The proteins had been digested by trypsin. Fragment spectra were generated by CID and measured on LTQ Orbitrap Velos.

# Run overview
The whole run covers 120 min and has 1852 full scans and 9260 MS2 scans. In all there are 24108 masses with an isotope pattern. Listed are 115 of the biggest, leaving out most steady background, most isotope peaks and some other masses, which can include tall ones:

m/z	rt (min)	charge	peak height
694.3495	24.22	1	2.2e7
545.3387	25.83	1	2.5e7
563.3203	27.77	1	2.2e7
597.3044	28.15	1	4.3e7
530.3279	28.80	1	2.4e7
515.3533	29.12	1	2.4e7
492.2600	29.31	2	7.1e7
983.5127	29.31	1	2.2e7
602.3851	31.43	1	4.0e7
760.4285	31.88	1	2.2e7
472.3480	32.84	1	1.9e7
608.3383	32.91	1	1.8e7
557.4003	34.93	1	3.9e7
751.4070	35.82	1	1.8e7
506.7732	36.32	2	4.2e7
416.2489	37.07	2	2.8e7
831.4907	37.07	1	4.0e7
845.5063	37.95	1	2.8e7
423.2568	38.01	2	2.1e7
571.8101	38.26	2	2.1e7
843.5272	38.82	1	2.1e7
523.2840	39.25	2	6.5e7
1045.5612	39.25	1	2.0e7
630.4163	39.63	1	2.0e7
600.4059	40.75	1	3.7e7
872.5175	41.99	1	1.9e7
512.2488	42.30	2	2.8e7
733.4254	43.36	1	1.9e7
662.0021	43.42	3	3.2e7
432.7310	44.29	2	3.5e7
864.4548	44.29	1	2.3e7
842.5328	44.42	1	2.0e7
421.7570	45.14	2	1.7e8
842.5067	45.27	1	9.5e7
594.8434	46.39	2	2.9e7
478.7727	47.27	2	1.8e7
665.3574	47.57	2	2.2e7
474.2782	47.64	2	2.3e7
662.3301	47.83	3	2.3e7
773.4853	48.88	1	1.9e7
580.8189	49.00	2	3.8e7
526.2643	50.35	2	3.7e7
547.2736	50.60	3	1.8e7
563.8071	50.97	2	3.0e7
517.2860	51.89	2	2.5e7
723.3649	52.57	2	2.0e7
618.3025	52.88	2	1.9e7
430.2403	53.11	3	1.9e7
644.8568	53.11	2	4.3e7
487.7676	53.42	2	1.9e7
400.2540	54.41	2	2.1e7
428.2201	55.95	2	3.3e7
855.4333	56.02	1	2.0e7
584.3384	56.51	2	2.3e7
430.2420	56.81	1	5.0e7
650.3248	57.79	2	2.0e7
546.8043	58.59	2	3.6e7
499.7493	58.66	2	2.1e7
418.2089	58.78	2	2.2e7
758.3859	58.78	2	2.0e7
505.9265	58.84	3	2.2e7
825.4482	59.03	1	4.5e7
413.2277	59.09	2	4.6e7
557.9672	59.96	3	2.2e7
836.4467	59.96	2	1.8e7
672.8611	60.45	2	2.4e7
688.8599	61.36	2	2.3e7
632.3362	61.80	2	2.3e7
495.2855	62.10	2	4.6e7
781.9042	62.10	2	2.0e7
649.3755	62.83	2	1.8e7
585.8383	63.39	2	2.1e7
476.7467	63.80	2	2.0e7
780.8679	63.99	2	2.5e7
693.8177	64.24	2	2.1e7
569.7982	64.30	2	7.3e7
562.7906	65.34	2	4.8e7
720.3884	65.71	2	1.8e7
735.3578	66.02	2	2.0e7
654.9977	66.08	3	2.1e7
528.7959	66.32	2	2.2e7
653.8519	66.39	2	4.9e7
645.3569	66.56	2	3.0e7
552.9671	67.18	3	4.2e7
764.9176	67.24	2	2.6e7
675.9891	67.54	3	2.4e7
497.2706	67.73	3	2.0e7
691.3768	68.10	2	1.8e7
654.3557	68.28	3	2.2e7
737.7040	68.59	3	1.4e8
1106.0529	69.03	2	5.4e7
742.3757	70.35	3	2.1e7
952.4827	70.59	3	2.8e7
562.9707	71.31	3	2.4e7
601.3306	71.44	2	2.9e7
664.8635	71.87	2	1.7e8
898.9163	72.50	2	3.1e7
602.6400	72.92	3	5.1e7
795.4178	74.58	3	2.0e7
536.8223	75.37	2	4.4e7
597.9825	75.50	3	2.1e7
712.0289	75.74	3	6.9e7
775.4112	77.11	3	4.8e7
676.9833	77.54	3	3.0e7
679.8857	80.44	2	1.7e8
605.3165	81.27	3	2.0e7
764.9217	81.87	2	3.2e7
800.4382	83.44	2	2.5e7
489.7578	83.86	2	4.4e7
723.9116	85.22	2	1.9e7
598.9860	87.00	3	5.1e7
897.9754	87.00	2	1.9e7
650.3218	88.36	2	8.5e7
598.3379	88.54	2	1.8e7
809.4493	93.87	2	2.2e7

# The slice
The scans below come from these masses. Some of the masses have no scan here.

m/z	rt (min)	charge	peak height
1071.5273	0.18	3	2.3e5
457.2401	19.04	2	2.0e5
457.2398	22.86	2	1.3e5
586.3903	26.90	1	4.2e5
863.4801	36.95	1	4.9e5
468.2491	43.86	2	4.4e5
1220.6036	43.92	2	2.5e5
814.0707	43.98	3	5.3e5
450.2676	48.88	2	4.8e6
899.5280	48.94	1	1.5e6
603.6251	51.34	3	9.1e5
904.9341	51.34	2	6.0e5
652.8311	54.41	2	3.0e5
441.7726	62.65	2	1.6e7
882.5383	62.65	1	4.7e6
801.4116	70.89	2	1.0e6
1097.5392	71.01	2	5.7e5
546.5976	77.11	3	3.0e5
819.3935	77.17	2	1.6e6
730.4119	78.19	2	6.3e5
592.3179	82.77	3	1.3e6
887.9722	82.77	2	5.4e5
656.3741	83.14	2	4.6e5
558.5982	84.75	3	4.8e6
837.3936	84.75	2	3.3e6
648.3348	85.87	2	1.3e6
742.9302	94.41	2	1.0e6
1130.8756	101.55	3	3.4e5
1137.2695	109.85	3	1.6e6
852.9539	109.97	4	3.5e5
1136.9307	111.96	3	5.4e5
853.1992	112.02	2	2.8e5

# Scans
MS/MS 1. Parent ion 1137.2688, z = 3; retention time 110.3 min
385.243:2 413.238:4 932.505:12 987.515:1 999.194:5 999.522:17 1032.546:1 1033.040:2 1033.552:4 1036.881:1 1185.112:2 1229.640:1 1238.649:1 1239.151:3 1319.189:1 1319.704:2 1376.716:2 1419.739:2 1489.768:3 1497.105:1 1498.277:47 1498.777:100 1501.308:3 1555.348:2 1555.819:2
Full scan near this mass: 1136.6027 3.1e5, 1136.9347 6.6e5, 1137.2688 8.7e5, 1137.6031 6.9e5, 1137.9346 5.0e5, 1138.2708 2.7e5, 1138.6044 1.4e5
Leading candidate: ADLIPFNGLVYAESLKGSIGDLTTPPYDIISK picked at isotope +2 (prob. 45%) or ADLIPFN[+0.9840]GLVYAESLKGSIGDLTTPPYDIISK picked at isotope +1 (prob. 10%)
Either deamidation, or the instrument picked a heavier isotope.
Ion assignments (best match):
385.24	a4
413.24	b4
932.51	y8
1033.55	y9
1036.88	y29^3
1229.64	b24-H2O^2
1238.65	b24^2
1239.15	b24^2 iso1
1319.19	y25^2
1419.74	y13
1489.77	y28-NH3^2
1498.28	y28^2
1498.78	y28^2 iso1

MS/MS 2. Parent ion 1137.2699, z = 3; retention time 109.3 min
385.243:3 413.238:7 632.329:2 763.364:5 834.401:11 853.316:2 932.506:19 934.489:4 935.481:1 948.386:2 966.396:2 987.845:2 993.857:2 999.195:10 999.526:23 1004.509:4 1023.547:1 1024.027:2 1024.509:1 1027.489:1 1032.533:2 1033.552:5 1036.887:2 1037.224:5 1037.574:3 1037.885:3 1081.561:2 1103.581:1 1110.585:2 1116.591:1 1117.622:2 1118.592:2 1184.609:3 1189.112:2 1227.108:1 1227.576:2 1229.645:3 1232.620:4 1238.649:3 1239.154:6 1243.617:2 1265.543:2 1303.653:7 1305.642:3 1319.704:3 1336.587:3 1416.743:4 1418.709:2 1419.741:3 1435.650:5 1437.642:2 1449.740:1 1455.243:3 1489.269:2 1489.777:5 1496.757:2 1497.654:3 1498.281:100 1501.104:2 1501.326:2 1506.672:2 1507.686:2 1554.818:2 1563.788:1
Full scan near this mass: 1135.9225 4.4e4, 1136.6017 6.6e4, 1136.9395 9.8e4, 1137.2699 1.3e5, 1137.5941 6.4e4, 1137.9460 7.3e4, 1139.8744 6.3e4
Leading candidate: ADLIPFNGLVYAESLKGSIGDLTTPPYDIISK picked at isotope +2 (prob. 90%)
Ion assignments:
385.24	a4
413.24	b4
932.51	y8
1023.55	b20^2
1033.55	y9
1036.89	y29^3
1037.22	y29^3 iso1
1116.59	y10-H2O
1184.61	y22^2
1229.65	b24-H2O^2
1238.65	b24^2
1239.15	b24^2 iso1
1419.74	y13
1489.27	y28-H2O^2
1489.78	y28-NH3^2
1498.28	y28^2
1554.82	y29^2

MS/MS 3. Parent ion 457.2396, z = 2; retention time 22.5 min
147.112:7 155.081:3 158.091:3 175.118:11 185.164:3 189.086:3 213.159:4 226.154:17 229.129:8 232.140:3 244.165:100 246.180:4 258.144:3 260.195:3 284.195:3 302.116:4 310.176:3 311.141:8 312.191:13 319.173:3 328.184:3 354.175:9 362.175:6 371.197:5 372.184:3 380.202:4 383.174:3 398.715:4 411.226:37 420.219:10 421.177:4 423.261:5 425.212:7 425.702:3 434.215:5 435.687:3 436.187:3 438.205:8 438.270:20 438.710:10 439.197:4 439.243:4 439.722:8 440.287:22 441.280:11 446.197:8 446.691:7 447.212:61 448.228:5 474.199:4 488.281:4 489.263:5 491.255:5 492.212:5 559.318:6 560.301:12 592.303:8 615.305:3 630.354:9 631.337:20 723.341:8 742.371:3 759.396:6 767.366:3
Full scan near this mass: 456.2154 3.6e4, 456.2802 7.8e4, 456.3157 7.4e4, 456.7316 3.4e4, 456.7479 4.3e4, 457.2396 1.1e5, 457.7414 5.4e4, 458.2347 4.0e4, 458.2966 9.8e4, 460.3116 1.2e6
Leading candidate: GPQAANVQ[+0.9840]K (prob. 60%) or GPQAAN[+0.9840]VQK (prob. 40%)
Localization is not certain.
Ion assignments (best match):
147.11	y1
155.08	b2
258.14	y2-H2O
354.18	b4
380.20	y7^2
420.22	y8-NH3^2
425.21	b5
448.23	parent-H2O^2
489.26	y4
560.30	y5
631.34	y6
742.37	y7-NH3
759.40	y7
767.37	b8

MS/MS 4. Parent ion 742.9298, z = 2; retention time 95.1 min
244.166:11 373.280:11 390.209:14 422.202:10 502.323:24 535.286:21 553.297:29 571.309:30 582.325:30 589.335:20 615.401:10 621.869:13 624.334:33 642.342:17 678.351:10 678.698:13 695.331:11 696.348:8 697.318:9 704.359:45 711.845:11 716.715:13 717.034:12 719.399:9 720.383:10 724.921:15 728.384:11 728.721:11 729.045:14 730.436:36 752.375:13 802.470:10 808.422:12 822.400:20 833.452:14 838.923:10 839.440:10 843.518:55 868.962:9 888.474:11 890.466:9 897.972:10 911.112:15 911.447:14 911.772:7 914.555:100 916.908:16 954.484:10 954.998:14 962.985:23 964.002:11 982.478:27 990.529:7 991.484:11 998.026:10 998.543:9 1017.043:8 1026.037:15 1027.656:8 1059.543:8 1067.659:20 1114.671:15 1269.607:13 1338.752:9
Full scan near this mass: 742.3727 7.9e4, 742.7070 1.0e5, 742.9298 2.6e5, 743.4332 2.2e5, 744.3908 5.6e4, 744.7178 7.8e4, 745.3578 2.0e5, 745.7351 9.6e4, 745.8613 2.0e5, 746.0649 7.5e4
Leading candidate: ELQSLALDIELLK (prob. 99%)
Ion assignments:
373.28	y3
502.32	y4
553.30	b5-H2O
571.31	b5
615.40	y5
621.87	y11^2
624.33	b6-H2O
642.34	b6
730.44	y6
843.52	y7
914.56	y8
1114.67	y10
1338.75	b12

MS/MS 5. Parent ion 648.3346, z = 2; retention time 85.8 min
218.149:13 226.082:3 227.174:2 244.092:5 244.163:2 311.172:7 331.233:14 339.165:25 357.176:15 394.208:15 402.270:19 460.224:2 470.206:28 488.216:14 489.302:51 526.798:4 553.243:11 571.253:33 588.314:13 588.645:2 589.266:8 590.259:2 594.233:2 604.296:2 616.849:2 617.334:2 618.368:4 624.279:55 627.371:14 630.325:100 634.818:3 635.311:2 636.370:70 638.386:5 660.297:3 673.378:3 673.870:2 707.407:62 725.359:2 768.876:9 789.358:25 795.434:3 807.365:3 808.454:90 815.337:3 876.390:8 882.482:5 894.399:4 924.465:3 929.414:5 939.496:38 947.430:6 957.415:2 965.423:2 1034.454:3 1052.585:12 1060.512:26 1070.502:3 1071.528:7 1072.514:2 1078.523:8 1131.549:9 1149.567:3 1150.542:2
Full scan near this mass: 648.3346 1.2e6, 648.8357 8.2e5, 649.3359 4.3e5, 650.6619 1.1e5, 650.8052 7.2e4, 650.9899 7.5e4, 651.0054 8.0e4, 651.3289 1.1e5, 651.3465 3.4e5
Leading candidate: ENLMTAFSAIAK (prob. 99%)
Ion assignments:
218.15	y2
226.08	b2-H2O
244.09	b2
331.23	y3
339.17	b3-H2O
357.18	b3
402.27	y4
460.22	a4
470.21	b4-H2O
488.22	b4
489.30	y5
526.80	y10^2
571.25	b5-H2O
589.27	b5
636.37	y6
660.30	b6
707.41	y7
789.36	b7-H2O
807.37	b7
808.45	y8
876.39	b8-H2O
894.40	b8
939.50	y9
947.43	b9-H2O
1052.59	y10
1060.51	b10-H2O
1078.52	b10
1131.55	b11-H2O
1149.57	b11

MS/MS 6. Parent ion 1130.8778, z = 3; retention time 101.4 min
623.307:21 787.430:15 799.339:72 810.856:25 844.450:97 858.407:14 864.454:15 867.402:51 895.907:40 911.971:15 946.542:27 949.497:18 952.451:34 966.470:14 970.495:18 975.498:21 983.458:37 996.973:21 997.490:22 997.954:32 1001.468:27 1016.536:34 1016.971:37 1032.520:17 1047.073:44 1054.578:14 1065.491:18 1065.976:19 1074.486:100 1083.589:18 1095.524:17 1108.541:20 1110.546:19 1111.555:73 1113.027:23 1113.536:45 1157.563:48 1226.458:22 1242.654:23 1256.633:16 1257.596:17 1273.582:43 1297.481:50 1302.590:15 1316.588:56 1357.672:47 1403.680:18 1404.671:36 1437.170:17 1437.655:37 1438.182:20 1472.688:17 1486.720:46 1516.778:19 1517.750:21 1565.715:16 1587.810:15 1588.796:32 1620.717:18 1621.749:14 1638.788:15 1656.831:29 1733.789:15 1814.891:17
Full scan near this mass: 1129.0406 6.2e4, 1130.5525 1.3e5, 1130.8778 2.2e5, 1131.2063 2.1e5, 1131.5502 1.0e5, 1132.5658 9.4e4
Leading candidate: AGGDGAEEEHSDAAPLLLGIEDLPGMGGNVADALK picked at isotope +1 (prob. 90%)
Ion assignments:
787.43	y8
810.86	b17^2
844.45	y9
858.41	b18-H2O^2
867.40	b18^2
895.91	b19^2
952.45	b20^2
975.50	y10
1016.97	b21^2
1032.52	y11
1047.07	y21^2
1065.49	b22-H2O^2
1074.49	b22^2
1111.56	y12-H2O
1226.46	b13
1242.65	y13
1273.58	b26^2
1297.48	b14
1357.67	y14
1437.17	b30^2
1472.69	b31^2
1486.72	y15
1516.78	y30^2
1565.72	b33^2
1620.72	b17
1638.79	y17-H2O
1656.83	y17
1733.79	b18

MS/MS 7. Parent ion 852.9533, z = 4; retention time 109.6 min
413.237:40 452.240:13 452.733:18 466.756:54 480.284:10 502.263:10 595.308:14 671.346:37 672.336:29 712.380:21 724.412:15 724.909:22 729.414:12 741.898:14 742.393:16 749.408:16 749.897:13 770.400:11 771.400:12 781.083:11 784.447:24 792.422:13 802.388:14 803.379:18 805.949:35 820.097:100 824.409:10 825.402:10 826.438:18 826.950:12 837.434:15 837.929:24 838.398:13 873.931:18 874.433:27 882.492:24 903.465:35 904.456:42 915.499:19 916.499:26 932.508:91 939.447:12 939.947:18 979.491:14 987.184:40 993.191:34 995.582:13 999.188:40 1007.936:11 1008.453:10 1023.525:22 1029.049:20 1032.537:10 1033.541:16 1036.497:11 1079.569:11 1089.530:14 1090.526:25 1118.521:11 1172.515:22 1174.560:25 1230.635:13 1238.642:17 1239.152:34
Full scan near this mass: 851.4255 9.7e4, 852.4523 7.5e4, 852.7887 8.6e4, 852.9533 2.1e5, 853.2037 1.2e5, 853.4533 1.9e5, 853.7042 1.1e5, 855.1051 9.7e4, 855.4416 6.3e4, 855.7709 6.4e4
Leading candidate: ADLIPFNGLVYAESLKGSIGDLTTPPYDIISK picked at isotope +1 (prob. 60%)
Ion assignments:
413.24	b4
466.76	y8^2
771.40	b7
932.51	y8
999.19	y28^3
1238.64	b24^2
1239.15	b24^2 iso1

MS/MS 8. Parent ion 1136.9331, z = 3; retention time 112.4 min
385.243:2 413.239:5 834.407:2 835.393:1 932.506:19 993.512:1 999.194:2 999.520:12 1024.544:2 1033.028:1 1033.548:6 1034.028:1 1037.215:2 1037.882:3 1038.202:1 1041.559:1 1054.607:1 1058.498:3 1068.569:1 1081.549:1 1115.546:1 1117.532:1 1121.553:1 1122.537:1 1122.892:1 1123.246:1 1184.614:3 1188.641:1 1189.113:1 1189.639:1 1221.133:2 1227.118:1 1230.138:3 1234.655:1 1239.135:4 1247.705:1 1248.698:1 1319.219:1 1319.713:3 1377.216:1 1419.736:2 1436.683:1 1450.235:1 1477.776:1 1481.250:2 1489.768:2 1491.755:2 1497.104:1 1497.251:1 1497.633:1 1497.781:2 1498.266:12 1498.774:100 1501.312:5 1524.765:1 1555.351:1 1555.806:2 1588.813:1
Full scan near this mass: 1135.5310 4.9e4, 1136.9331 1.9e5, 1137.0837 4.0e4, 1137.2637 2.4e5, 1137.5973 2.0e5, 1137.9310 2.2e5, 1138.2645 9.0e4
Leading candidate: ADLIPFN[+0.9840]GLVYAESLKGSIGDLTTPPYDIISK (prob. 80%)
Ion assignments:
385.24	a4
413.24	b4
932.51	y8
1024.54	b10-NH3
1033.55	y9
1037.22	y29^3
1041.56	b10
1081.55	b21^2
1184.61	y22^2
1188.64	b23^2
1230.14	b24-H2O^2
1239.14	b24^2
1247.71	y11
1248.70	y11 iso1
1319.22	y25^2
1319.71	y25^2 iso1
1419.74	y13
1450.24	y27^2
1489.77	y28-H2O^2
1491.76	b14
1498.77	y28^2
1555.35	y29^2

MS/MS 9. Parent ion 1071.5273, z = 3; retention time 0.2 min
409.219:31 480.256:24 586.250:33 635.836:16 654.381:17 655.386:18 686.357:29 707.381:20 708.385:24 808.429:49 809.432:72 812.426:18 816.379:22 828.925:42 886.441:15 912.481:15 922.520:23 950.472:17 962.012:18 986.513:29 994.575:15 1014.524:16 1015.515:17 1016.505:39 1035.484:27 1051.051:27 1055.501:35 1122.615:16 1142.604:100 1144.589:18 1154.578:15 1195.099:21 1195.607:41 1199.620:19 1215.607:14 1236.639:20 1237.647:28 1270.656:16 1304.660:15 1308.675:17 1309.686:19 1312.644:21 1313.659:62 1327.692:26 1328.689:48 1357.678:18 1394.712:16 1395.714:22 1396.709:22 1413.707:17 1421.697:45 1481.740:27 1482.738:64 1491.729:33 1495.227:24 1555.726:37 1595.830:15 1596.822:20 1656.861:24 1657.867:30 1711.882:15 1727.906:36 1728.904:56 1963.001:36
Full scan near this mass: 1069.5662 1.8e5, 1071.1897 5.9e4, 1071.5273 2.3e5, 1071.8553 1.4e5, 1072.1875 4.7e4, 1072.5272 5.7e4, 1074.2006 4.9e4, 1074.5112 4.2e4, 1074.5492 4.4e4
Leading candidate: SAAPTSETLKGVGATGDIDQSAVDQLLSEFGF picked at isotope +1 (prob. 90%)
Ion assignments:
586.25	y5
635.84	b14^2
686.36	b15^2
812.43	y7
828.93	b18^2
886.44	b19^2
950.47	b20^2
986.51	b10
1055.50	y9
1142.60	b12
1154.58	y10
1199.62	b13
1270.66	b14
1304.66	b27-H2O^2
1312.64	y12
1313.66	b27^2
1421.70	b29^2
1482.74	y29-H2O^2
1491.73	y29^2
1495.23	b30^2
1555.73	y14
1656.86	b18
1657.87	b18 iso1

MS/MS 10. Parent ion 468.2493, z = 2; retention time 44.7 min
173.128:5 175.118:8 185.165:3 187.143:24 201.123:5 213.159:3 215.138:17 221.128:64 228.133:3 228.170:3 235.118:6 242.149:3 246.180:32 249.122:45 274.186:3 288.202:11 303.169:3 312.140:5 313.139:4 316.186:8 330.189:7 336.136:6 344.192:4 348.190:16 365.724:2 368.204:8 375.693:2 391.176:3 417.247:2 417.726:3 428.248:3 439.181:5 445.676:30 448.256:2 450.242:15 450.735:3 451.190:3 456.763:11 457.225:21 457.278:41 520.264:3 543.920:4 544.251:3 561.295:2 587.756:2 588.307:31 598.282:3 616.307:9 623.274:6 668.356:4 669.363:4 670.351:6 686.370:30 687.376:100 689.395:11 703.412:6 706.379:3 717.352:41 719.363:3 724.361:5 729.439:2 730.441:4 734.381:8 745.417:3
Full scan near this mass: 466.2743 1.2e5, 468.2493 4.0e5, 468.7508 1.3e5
Leading candidate: TFVNGEIR (prob. 80%)
Ion assignments:
175.12	y1
221.13	a2
249.12	b2
288.20	y2
344.19	y6^2
348.19	b3
417.25	y3
417.73	y7^2
588.31	y5
669.36	y6-H2O
670.35	y6-NH3
687.38	y6

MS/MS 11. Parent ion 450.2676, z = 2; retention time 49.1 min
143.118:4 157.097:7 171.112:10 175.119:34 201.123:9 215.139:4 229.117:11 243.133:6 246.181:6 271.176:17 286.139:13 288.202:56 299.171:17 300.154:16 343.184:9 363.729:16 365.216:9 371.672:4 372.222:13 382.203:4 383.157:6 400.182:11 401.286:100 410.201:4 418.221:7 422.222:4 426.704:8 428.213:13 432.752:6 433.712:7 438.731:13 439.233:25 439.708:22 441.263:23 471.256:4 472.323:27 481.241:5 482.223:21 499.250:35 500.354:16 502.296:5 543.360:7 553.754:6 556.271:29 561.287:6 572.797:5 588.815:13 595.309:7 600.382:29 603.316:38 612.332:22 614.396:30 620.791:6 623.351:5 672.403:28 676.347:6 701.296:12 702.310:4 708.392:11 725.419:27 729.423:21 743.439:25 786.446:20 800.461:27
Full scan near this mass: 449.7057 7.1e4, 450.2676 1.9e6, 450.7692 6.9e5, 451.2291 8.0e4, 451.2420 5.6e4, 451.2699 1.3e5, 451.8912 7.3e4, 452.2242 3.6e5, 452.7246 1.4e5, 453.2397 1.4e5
Leading candidate: VGENVLIR (prob. 99%)
Ion assignments:
157.10	b2
175.12	y1
271.18	y2-NH3
286.14	b3
288.20	y2
372.22	y6^2
383.16	b4-NH3
400.18	b4
401.29	y3
441.26	parent-H2O^2
471.26	a5
481.24	b5-H2O
482.22	b5-NH3
499.25	b5
500.35	y4
595.31	b6-NH3
612.33	b6
614.40	y5
708.39	b7-NH3
725.42	b7
743.44	y6
800.46	y7

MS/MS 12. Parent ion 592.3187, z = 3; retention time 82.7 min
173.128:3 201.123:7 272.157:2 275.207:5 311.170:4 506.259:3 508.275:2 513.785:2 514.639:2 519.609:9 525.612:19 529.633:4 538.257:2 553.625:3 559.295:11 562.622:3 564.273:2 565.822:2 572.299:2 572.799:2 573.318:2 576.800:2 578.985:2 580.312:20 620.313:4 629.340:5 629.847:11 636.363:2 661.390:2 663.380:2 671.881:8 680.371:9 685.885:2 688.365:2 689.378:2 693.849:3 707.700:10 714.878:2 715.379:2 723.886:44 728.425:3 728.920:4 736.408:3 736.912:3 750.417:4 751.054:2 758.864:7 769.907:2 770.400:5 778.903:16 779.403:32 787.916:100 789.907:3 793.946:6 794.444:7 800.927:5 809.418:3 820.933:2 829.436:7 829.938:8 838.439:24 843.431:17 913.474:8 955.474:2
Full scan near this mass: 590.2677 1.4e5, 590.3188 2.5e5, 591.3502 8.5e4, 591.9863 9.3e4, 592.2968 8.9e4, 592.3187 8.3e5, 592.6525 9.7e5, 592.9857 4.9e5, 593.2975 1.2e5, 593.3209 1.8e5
Leading candidate: VTQSTVDEIIADLDKK (prob. 99%)
Ion assignments:
173.13	a2
201.12	b2
275.21	y2
311.17	b3-H2O
525.61	y14^3
559.30	y15^3
580.31	y10^2
629.85	y11^2
680.37	y12^2
689.38	y6
714.88	y13-H2O^2
715.38	y13-NH3^2
723.89	y13^2
778.90	y14-H2O^2
779.40	y14-NH3^2
787.92	y14^2
829.44	y15-H2O^2
829.94	y15-H2O^2 iso1
838.44	y15^2
955.47	b9-H2O

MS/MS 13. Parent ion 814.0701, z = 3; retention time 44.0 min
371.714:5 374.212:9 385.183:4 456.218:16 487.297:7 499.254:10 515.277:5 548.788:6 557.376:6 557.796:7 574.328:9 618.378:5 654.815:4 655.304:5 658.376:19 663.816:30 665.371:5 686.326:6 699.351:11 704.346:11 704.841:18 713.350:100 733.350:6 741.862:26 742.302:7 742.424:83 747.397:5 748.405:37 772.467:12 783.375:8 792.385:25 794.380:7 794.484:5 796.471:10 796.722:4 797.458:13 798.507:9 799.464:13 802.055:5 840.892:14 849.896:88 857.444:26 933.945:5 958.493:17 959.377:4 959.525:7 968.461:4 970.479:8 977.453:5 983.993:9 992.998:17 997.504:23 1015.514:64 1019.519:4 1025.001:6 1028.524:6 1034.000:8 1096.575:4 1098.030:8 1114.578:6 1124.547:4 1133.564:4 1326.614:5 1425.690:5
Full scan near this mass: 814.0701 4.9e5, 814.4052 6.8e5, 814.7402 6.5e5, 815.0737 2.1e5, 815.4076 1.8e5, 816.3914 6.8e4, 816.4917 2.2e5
Leading candidate: ANQAAPAKDTTQEVGTDPASLQAR (prob. 99%)
Ion assignments:
371.71	y7^2
374.21	y3
385.18	b4
456.22	b5
487.30	y4
499.25	y10-H2O^2
548.79	y11-H2O^2
557.80	y11^2
574.33	y5
654.82	b13-H2O^2
655.30	b13-NH3^2
663.82	b13^2
704.35	b14-H2O^2
704.84	b14-NH3^2
713.35	b14^2
733.35	b15-NH3^2
741.86	b15^2
742.42	y7
783.38	b16-H2O^2
792.39	b16^2
840.89	b17-H2O^2
849.90	b17^2
857.44	y8
933.95	b19^2
958.49	y9
977.45	b20^2
983.99	y19-H2O^2
993.00	y19^2
997.50	y10-H2O
1015.51	y10
1019.52	y20-H2O^2
1025.00	b21-H2O^2
1028.52	y20^2
1034.00	b21^2
1096.58	y11-H2O
1098.03	b22^2
1114.58	y11
1124.55	b23-H2O^2
1326.61	b13
1425.69	b14

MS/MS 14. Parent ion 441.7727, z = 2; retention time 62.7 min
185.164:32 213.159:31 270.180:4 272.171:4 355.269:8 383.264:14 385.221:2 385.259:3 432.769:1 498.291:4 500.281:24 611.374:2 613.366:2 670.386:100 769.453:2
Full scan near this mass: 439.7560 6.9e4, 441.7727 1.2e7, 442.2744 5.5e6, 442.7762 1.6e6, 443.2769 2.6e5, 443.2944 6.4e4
Leading candidate: IVGIDLPR (prob. 99%)
Ion assignments:
185.16	a2
213.16	b2
270.18	b3
272.17	y2
355.27	a4
383.26	b4
385.26	y3
432.77	parent-H2O^2
498.29	b5
500.28	y4
611.37	b6
613.37	y5
670.39	y6
769.45	y7

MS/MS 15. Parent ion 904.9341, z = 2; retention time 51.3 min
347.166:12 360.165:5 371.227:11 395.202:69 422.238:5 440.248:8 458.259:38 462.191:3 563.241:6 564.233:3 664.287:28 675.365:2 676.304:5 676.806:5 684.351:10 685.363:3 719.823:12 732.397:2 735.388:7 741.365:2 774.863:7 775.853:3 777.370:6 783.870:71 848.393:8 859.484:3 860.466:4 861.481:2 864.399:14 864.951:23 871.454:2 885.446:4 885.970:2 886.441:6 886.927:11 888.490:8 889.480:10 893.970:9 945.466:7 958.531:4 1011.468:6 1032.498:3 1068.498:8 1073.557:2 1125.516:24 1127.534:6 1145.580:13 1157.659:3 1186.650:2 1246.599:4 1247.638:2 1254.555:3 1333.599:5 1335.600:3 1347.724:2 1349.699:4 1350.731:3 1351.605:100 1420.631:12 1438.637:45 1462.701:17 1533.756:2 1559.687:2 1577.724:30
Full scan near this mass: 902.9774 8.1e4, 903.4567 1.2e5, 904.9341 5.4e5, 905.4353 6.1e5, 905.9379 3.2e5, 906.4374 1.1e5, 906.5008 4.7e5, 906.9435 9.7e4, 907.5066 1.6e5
Leading candidate: IEKSPEGGFSITTDDGR (prob. 99%)
Ion assignments:
347.17	y3
371.23	b3
440.25	b4-H2O
458.26	b4
462.19	y4
563.24	y5
664.29	y6
676.30	y13^2
676.81	y13^2 iso1
684.35	b6
719.82	y14^2
774.86	y15-H2O^2
777.37	y7
783.87	y15^2
848.39	y16^2
864.40	y8
945.47	b9
1011.47	y9
1032.50	b10
1068.50	y10
1125.52	y11
1145.58	b11
1254.56	y12
1333.60	y13-H2O
1351.61	y13
1420.63	y14-H2O
1438.64	y14
1462.70	b14
1577.72	b15

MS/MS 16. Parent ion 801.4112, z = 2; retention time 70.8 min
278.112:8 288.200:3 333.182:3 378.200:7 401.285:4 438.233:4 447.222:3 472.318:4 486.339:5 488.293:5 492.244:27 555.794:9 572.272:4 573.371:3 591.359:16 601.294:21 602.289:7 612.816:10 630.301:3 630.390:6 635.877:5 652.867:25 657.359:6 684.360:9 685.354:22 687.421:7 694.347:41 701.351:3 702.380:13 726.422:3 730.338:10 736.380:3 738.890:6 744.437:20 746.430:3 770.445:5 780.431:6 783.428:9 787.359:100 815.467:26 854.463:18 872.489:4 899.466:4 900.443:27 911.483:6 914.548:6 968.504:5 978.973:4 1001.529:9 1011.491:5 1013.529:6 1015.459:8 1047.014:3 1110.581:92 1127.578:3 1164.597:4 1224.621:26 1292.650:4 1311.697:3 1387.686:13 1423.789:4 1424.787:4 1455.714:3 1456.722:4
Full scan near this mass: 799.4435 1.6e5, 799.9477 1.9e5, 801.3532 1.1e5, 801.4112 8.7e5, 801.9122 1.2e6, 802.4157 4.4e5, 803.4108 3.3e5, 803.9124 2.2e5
Leading candidate: TLYNPIIGQ[+0.9840]YQYK (prob. 99%)
Ion assignments:
278.11	internal YN
378.20	b3
438.23	y3
492.24	b4
555.79	y9^2
572.27	b5-NH3
601.29	y4
612.82	y10^2
685.35	b6-NH3
694.35	y11^2
702.38	b6
730.34	y5
787.36	y6
815.47	b7
872.49	b8
900.44	y7
1001.53	b9
1013.53	y8
1110.58	y9
1164.60	b10
1224.62	y10
1292.65	b11
1387.69	y11
1455.71	b12
1456.72	b12 iso1

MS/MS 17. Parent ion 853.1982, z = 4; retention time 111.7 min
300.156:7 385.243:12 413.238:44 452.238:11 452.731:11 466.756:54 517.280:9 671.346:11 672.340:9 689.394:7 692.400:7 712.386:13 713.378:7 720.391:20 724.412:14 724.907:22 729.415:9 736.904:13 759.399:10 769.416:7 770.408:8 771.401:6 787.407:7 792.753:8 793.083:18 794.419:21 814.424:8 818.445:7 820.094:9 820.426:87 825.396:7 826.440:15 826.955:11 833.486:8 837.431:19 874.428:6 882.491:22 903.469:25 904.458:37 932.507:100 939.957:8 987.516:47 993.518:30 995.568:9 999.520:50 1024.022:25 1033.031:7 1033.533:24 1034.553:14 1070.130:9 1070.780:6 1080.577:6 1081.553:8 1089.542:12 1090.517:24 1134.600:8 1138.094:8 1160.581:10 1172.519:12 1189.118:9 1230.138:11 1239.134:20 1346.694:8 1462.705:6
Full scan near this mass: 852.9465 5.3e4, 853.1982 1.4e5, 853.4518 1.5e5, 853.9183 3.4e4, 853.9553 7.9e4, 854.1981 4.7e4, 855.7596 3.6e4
Leading candidate: ADLIPFN[+0.9840]GLVYAESLKGSIGDLTTPPYDIISK picked at isotope +1 (prob. 60%)
Ion assignments:
300.16	b3
385.24	a4
413.24	b4
466.76	y8^2
517.28	y9^2
720.39	y6-H2O
932.51	y8
999.52	y28^3
1081.55	b21^2
1134.60	y10
1138.09	b22^2
1230.14	b24-H2O^2
1239.13	b24^2

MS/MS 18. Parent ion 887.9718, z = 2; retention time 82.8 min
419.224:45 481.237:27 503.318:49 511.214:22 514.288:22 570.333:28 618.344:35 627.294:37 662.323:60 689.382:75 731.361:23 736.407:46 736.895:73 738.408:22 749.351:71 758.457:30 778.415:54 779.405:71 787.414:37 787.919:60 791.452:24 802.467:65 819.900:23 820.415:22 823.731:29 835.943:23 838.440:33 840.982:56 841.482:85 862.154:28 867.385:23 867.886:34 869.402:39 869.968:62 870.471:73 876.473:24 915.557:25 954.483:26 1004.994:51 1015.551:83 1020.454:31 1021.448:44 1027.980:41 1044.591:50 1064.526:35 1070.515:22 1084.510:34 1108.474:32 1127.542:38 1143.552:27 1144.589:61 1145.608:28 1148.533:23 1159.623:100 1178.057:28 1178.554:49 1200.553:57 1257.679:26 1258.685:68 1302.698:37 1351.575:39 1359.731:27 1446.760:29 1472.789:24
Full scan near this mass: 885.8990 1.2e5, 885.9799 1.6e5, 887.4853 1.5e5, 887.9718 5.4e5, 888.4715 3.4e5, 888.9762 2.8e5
Same neutral mass as scan 12, in a different charge state and at about the same time. The peaks in common include that scan's y6, y14^2 and y15^2.
Leading candidate: VTQSTVDEIIADLDKK (prob. 99%)
Ion assignments:
503.32	y4
514.29	y9-NH3^2
618.34	y5
689.38	y6
731.36	b7
779.41	y14-NH3^2
787.92	y14^2
802.47	y7
838.44	y15^2
915.56	y8
1044.59	y9
1159.62	y10
1258.69	y11
1359.73	y12
1446.76	y13

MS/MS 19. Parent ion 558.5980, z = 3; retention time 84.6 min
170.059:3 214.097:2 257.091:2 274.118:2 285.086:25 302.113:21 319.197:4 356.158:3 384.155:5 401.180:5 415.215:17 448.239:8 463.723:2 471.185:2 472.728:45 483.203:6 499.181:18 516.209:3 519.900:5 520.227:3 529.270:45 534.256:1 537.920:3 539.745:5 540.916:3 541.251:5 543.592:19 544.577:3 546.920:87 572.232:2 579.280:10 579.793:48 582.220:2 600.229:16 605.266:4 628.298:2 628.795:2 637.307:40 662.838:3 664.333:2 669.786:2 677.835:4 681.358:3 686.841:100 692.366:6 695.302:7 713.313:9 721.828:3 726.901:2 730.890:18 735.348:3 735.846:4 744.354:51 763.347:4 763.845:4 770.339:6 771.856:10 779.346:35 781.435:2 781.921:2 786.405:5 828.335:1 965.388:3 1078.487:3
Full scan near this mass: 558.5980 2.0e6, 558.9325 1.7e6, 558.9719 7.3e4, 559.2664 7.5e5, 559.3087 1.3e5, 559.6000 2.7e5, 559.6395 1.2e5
Leading candidate: WDVDTLDHLMETAK (prob. 99%)
Ion assignments:
274.12	a2
302.11	b2
319.20	y3
401.18	b3
415.22	y7^2
448.24	y4
463.72	y8-H2O^2
472.73	y8^2
516.21	b4
529.27	y9^2
579.28	y5
579.79	y10^2
628.30	y11-H2O^2
628.80	y11-NH3^2
637.31	y11^2
677.84	y12-H2O^2
686.84	y12^2
692.37	y6
735.35	y13-H2O^2
735.85	y13-NH3^2
744.35	y13^2

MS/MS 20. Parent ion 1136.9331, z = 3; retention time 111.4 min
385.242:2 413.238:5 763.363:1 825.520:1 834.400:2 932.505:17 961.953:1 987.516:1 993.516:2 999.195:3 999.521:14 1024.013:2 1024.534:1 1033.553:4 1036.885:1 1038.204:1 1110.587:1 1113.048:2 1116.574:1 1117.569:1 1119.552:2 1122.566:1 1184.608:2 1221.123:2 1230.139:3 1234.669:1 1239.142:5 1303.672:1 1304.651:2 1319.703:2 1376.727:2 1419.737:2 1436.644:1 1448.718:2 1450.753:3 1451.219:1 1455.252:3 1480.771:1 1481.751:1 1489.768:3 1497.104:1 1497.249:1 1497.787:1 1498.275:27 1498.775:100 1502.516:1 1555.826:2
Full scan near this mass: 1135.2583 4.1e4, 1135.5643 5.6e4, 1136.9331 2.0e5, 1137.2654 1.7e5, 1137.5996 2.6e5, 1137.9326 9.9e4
Leading candidate: ADLIPFN[+0.9840]GLVYAESLKGSIGDLTTPPYDIISK (prob. 50%)
Ion assignments:
385.24	a4
413.24	b4
932.51	y8
1024.53	b10-NH3
1033.55	y9
1117.57	y10-NH3
1184.61	y22^2
1230.14	b24-H2O^2
1239.14	b24^2
1376.73	y26^2
1419.74	y13
1489.77	y28-H2O^2
1498.78	y28^2

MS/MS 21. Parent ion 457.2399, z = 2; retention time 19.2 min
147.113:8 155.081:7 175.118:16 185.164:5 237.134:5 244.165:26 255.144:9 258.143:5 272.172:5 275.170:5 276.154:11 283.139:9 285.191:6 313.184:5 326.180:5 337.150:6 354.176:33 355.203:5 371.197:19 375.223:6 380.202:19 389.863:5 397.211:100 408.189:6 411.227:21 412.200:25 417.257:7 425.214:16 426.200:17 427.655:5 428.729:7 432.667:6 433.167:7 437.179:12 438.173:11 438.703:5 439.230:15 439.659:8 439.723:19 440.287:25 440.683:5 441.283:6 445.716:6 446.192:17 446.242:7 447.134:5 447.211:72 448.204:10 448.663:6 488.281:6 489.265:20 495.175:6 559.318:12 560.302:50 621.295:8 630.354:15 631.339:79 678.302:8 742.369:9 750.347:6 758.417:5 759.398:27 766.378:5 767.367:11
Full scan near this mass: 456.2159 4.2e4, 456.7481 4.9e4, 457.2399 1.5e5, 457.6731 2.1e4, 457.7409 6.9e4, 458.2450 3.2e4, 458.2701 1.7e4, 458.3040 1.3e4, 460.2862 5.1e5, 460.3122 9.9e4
Leading candidate: GPQAANVQ[+0.9840]K (prob. 95%)
Ion assignments:
147.11	y1
155.08	b2
255.14	a3
258.14	y2-H2O
276.15	y2
283.14	b3
326.18	a4
337.15	b4-NH3
354.18	b4
375.22	y3
380.20	y7^2
408.19	b5-NH3
425.21	b5
428.73	y8^2
489.27	y4
560.30	y5
621.30	b7-NH3
631.34	y6
742.37	y7-NH3
759.40	y7
767.37	b8

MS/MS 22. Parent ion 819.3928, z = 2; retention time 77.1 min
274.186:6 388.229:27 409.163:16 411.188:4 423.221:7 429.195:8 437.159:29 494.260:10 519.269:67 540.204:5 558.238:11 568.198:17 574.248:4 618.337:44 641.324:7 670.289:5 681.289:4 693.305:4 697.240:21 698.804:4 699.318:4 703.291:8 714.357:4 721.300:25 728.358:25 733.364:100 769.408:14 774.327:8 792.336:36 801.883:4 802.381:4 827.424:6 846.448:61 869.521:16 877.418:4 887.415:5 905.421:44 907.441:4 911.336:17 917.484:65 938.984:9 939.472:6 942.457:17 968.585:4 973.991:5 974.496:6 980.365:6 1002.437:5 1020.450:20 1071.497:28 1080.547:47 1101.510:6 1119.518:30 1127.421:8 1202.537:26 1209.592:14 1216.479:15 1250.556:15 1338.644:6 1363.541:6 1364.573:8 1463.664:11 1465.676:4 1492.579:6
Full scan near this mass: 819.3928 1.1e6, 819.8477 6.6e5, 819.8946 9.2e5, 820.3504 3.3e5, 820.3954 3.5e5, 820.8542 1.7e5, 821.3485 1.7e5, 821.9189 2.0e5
Leading candidate: LGEEEYALDVMNVR (prob. 99%)
Ion assignments:
274.19	y2
388.23	y3
411.19	b4-H2O
429.20	b4
519.27	y4
558.24	b5
618.34	y5
693.31	a6
703.29	b6-H2O
721.30	b6
733.36	y6
774.33	b7-H2O
792.34	b7
846.45	y7
887.42	b8-H2O
905.42	b8
917.48	y8
1002.44	b9-H2O
1020.45	b9
1080.55	y9
1101.51	b10-H2O
1119.52	b10
1209.59	y10
1250.56	b11
1463.66	b13

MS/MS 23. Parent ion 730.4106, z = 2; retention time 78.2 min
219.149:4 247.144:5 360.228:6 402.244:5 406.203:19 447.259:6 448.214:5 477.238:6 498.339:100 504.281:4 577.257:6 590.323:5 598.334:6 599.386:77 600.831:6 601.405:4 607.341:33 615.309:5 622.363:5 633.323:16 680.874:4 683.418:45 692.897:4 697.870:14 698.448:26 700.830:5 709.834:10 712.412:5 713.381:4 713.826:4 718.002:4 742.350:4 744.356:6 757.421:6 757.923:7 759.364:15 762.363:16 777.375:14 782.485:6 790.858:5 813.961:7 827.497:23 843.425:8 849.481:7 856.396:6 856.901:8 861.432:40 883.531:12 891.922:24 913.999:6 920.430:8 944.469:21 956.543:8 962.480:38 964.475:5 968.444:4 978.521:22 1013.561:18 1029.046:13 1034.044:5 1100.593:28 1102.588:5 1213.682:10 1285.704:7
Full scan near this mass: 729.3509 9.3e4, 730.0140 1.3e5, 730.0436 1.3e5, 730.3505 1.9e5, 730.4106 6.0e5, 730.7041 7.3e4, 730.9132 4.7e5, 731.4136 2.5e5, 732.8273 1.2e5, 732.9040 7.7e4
Leading candidate: VFLSGEEVTPLLR (prob. 99%)
Ion assignments:
219.15	a2
247.14	b2
360.23	b3
447.26	b4
498.34	y4
504.28	b5
598.33	y11-H2O^2
599.39	y5
607.34	y11^2
615.31	b6-H2O
633.32	b6
680.87	y12^2
698.45	y6
744.36	b7-H2O
762.36	b7
827.50	y7
843.43	b8-H2O
861.43	b8
944.47	b9-H2O
956.54	y8
962.48	b9
1013.56	y9
1100.59	y10
1213.68	y11
1285.70	b12

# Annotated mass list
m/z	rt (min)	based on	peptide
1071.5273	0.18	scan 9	SAAPTSETLKGVGATGDIDQSAVDQLLSEFGF picked at isotope +1
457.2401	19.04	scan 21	GPQAANVQ[+0.9840]K
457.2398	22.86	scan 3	GPQAANVQ[+0.9840]K (site uncertain)
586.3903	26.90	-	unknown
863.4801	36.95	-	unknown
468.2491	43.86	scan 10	TFVNGEIR (uncertain)
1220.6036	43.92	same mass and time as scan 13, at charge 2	ANQAAPAKDTTQEVGTDPASLQAR
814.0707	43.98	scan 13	ANQAAPAKDTTQEVGTDPASLQAR
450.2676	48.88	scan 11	VGENVLIR
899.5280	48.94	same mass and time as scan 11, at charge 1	VGENVLIR
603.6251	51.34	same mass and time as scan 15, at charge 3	IEKSPEGGFSITTDDGR
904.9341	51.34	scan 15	IEKSPEGGFSITTDDGR
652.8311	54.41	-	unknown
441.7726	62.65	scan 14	IVGIDLPR
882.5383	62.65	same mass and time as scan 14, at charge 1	IVGIDLPR
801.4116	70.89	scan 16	TLYNPIIGQ[+0.9840]YQYK
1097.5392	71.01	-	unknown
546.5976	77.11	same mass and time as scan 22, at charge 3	LGEEEYALDVMNVR
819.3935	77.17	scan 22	LGEEEYALDVMNVR
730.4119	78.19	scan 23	VFLSGEEVTPLLR
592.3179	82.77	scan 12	VTQSTVDEIIADLDKK
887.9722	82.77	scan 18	VTQSTVDEIIADLDKK
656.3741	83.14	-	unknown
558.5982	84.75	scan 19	WDVDTLDHLMETAK
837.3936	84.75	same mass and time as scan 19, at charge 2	WDVDTLDHLMETAK
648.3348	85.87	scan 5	ENLMTAFSAIAK
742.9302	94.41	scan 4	ELQSLALDIELLK
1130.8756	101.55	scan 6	AGGDGAEEEHSDAAPLLLGIEDLPGMGGNVADALK picked at isotope +1
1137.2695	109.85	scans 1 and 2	ADLIPFNGLVYAESLKGSIGDLTTPPYDIISK picked at isotope +2
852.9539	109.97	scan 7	ADLIPFNGLVYAESLKGSIGDLTTPPYDIISK picked at isotope +1 (uncertain)
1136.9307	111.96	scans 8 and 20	ADLIPFN[+0.9840]GLVYAESLKGSIGDLTTPPYDIISK (uncertain)
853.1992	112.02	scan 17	ADLIPFN[+0.9840]GLVYAESLKGSIGDLTTPPYDIISK picked at isotope +1 (uncertain)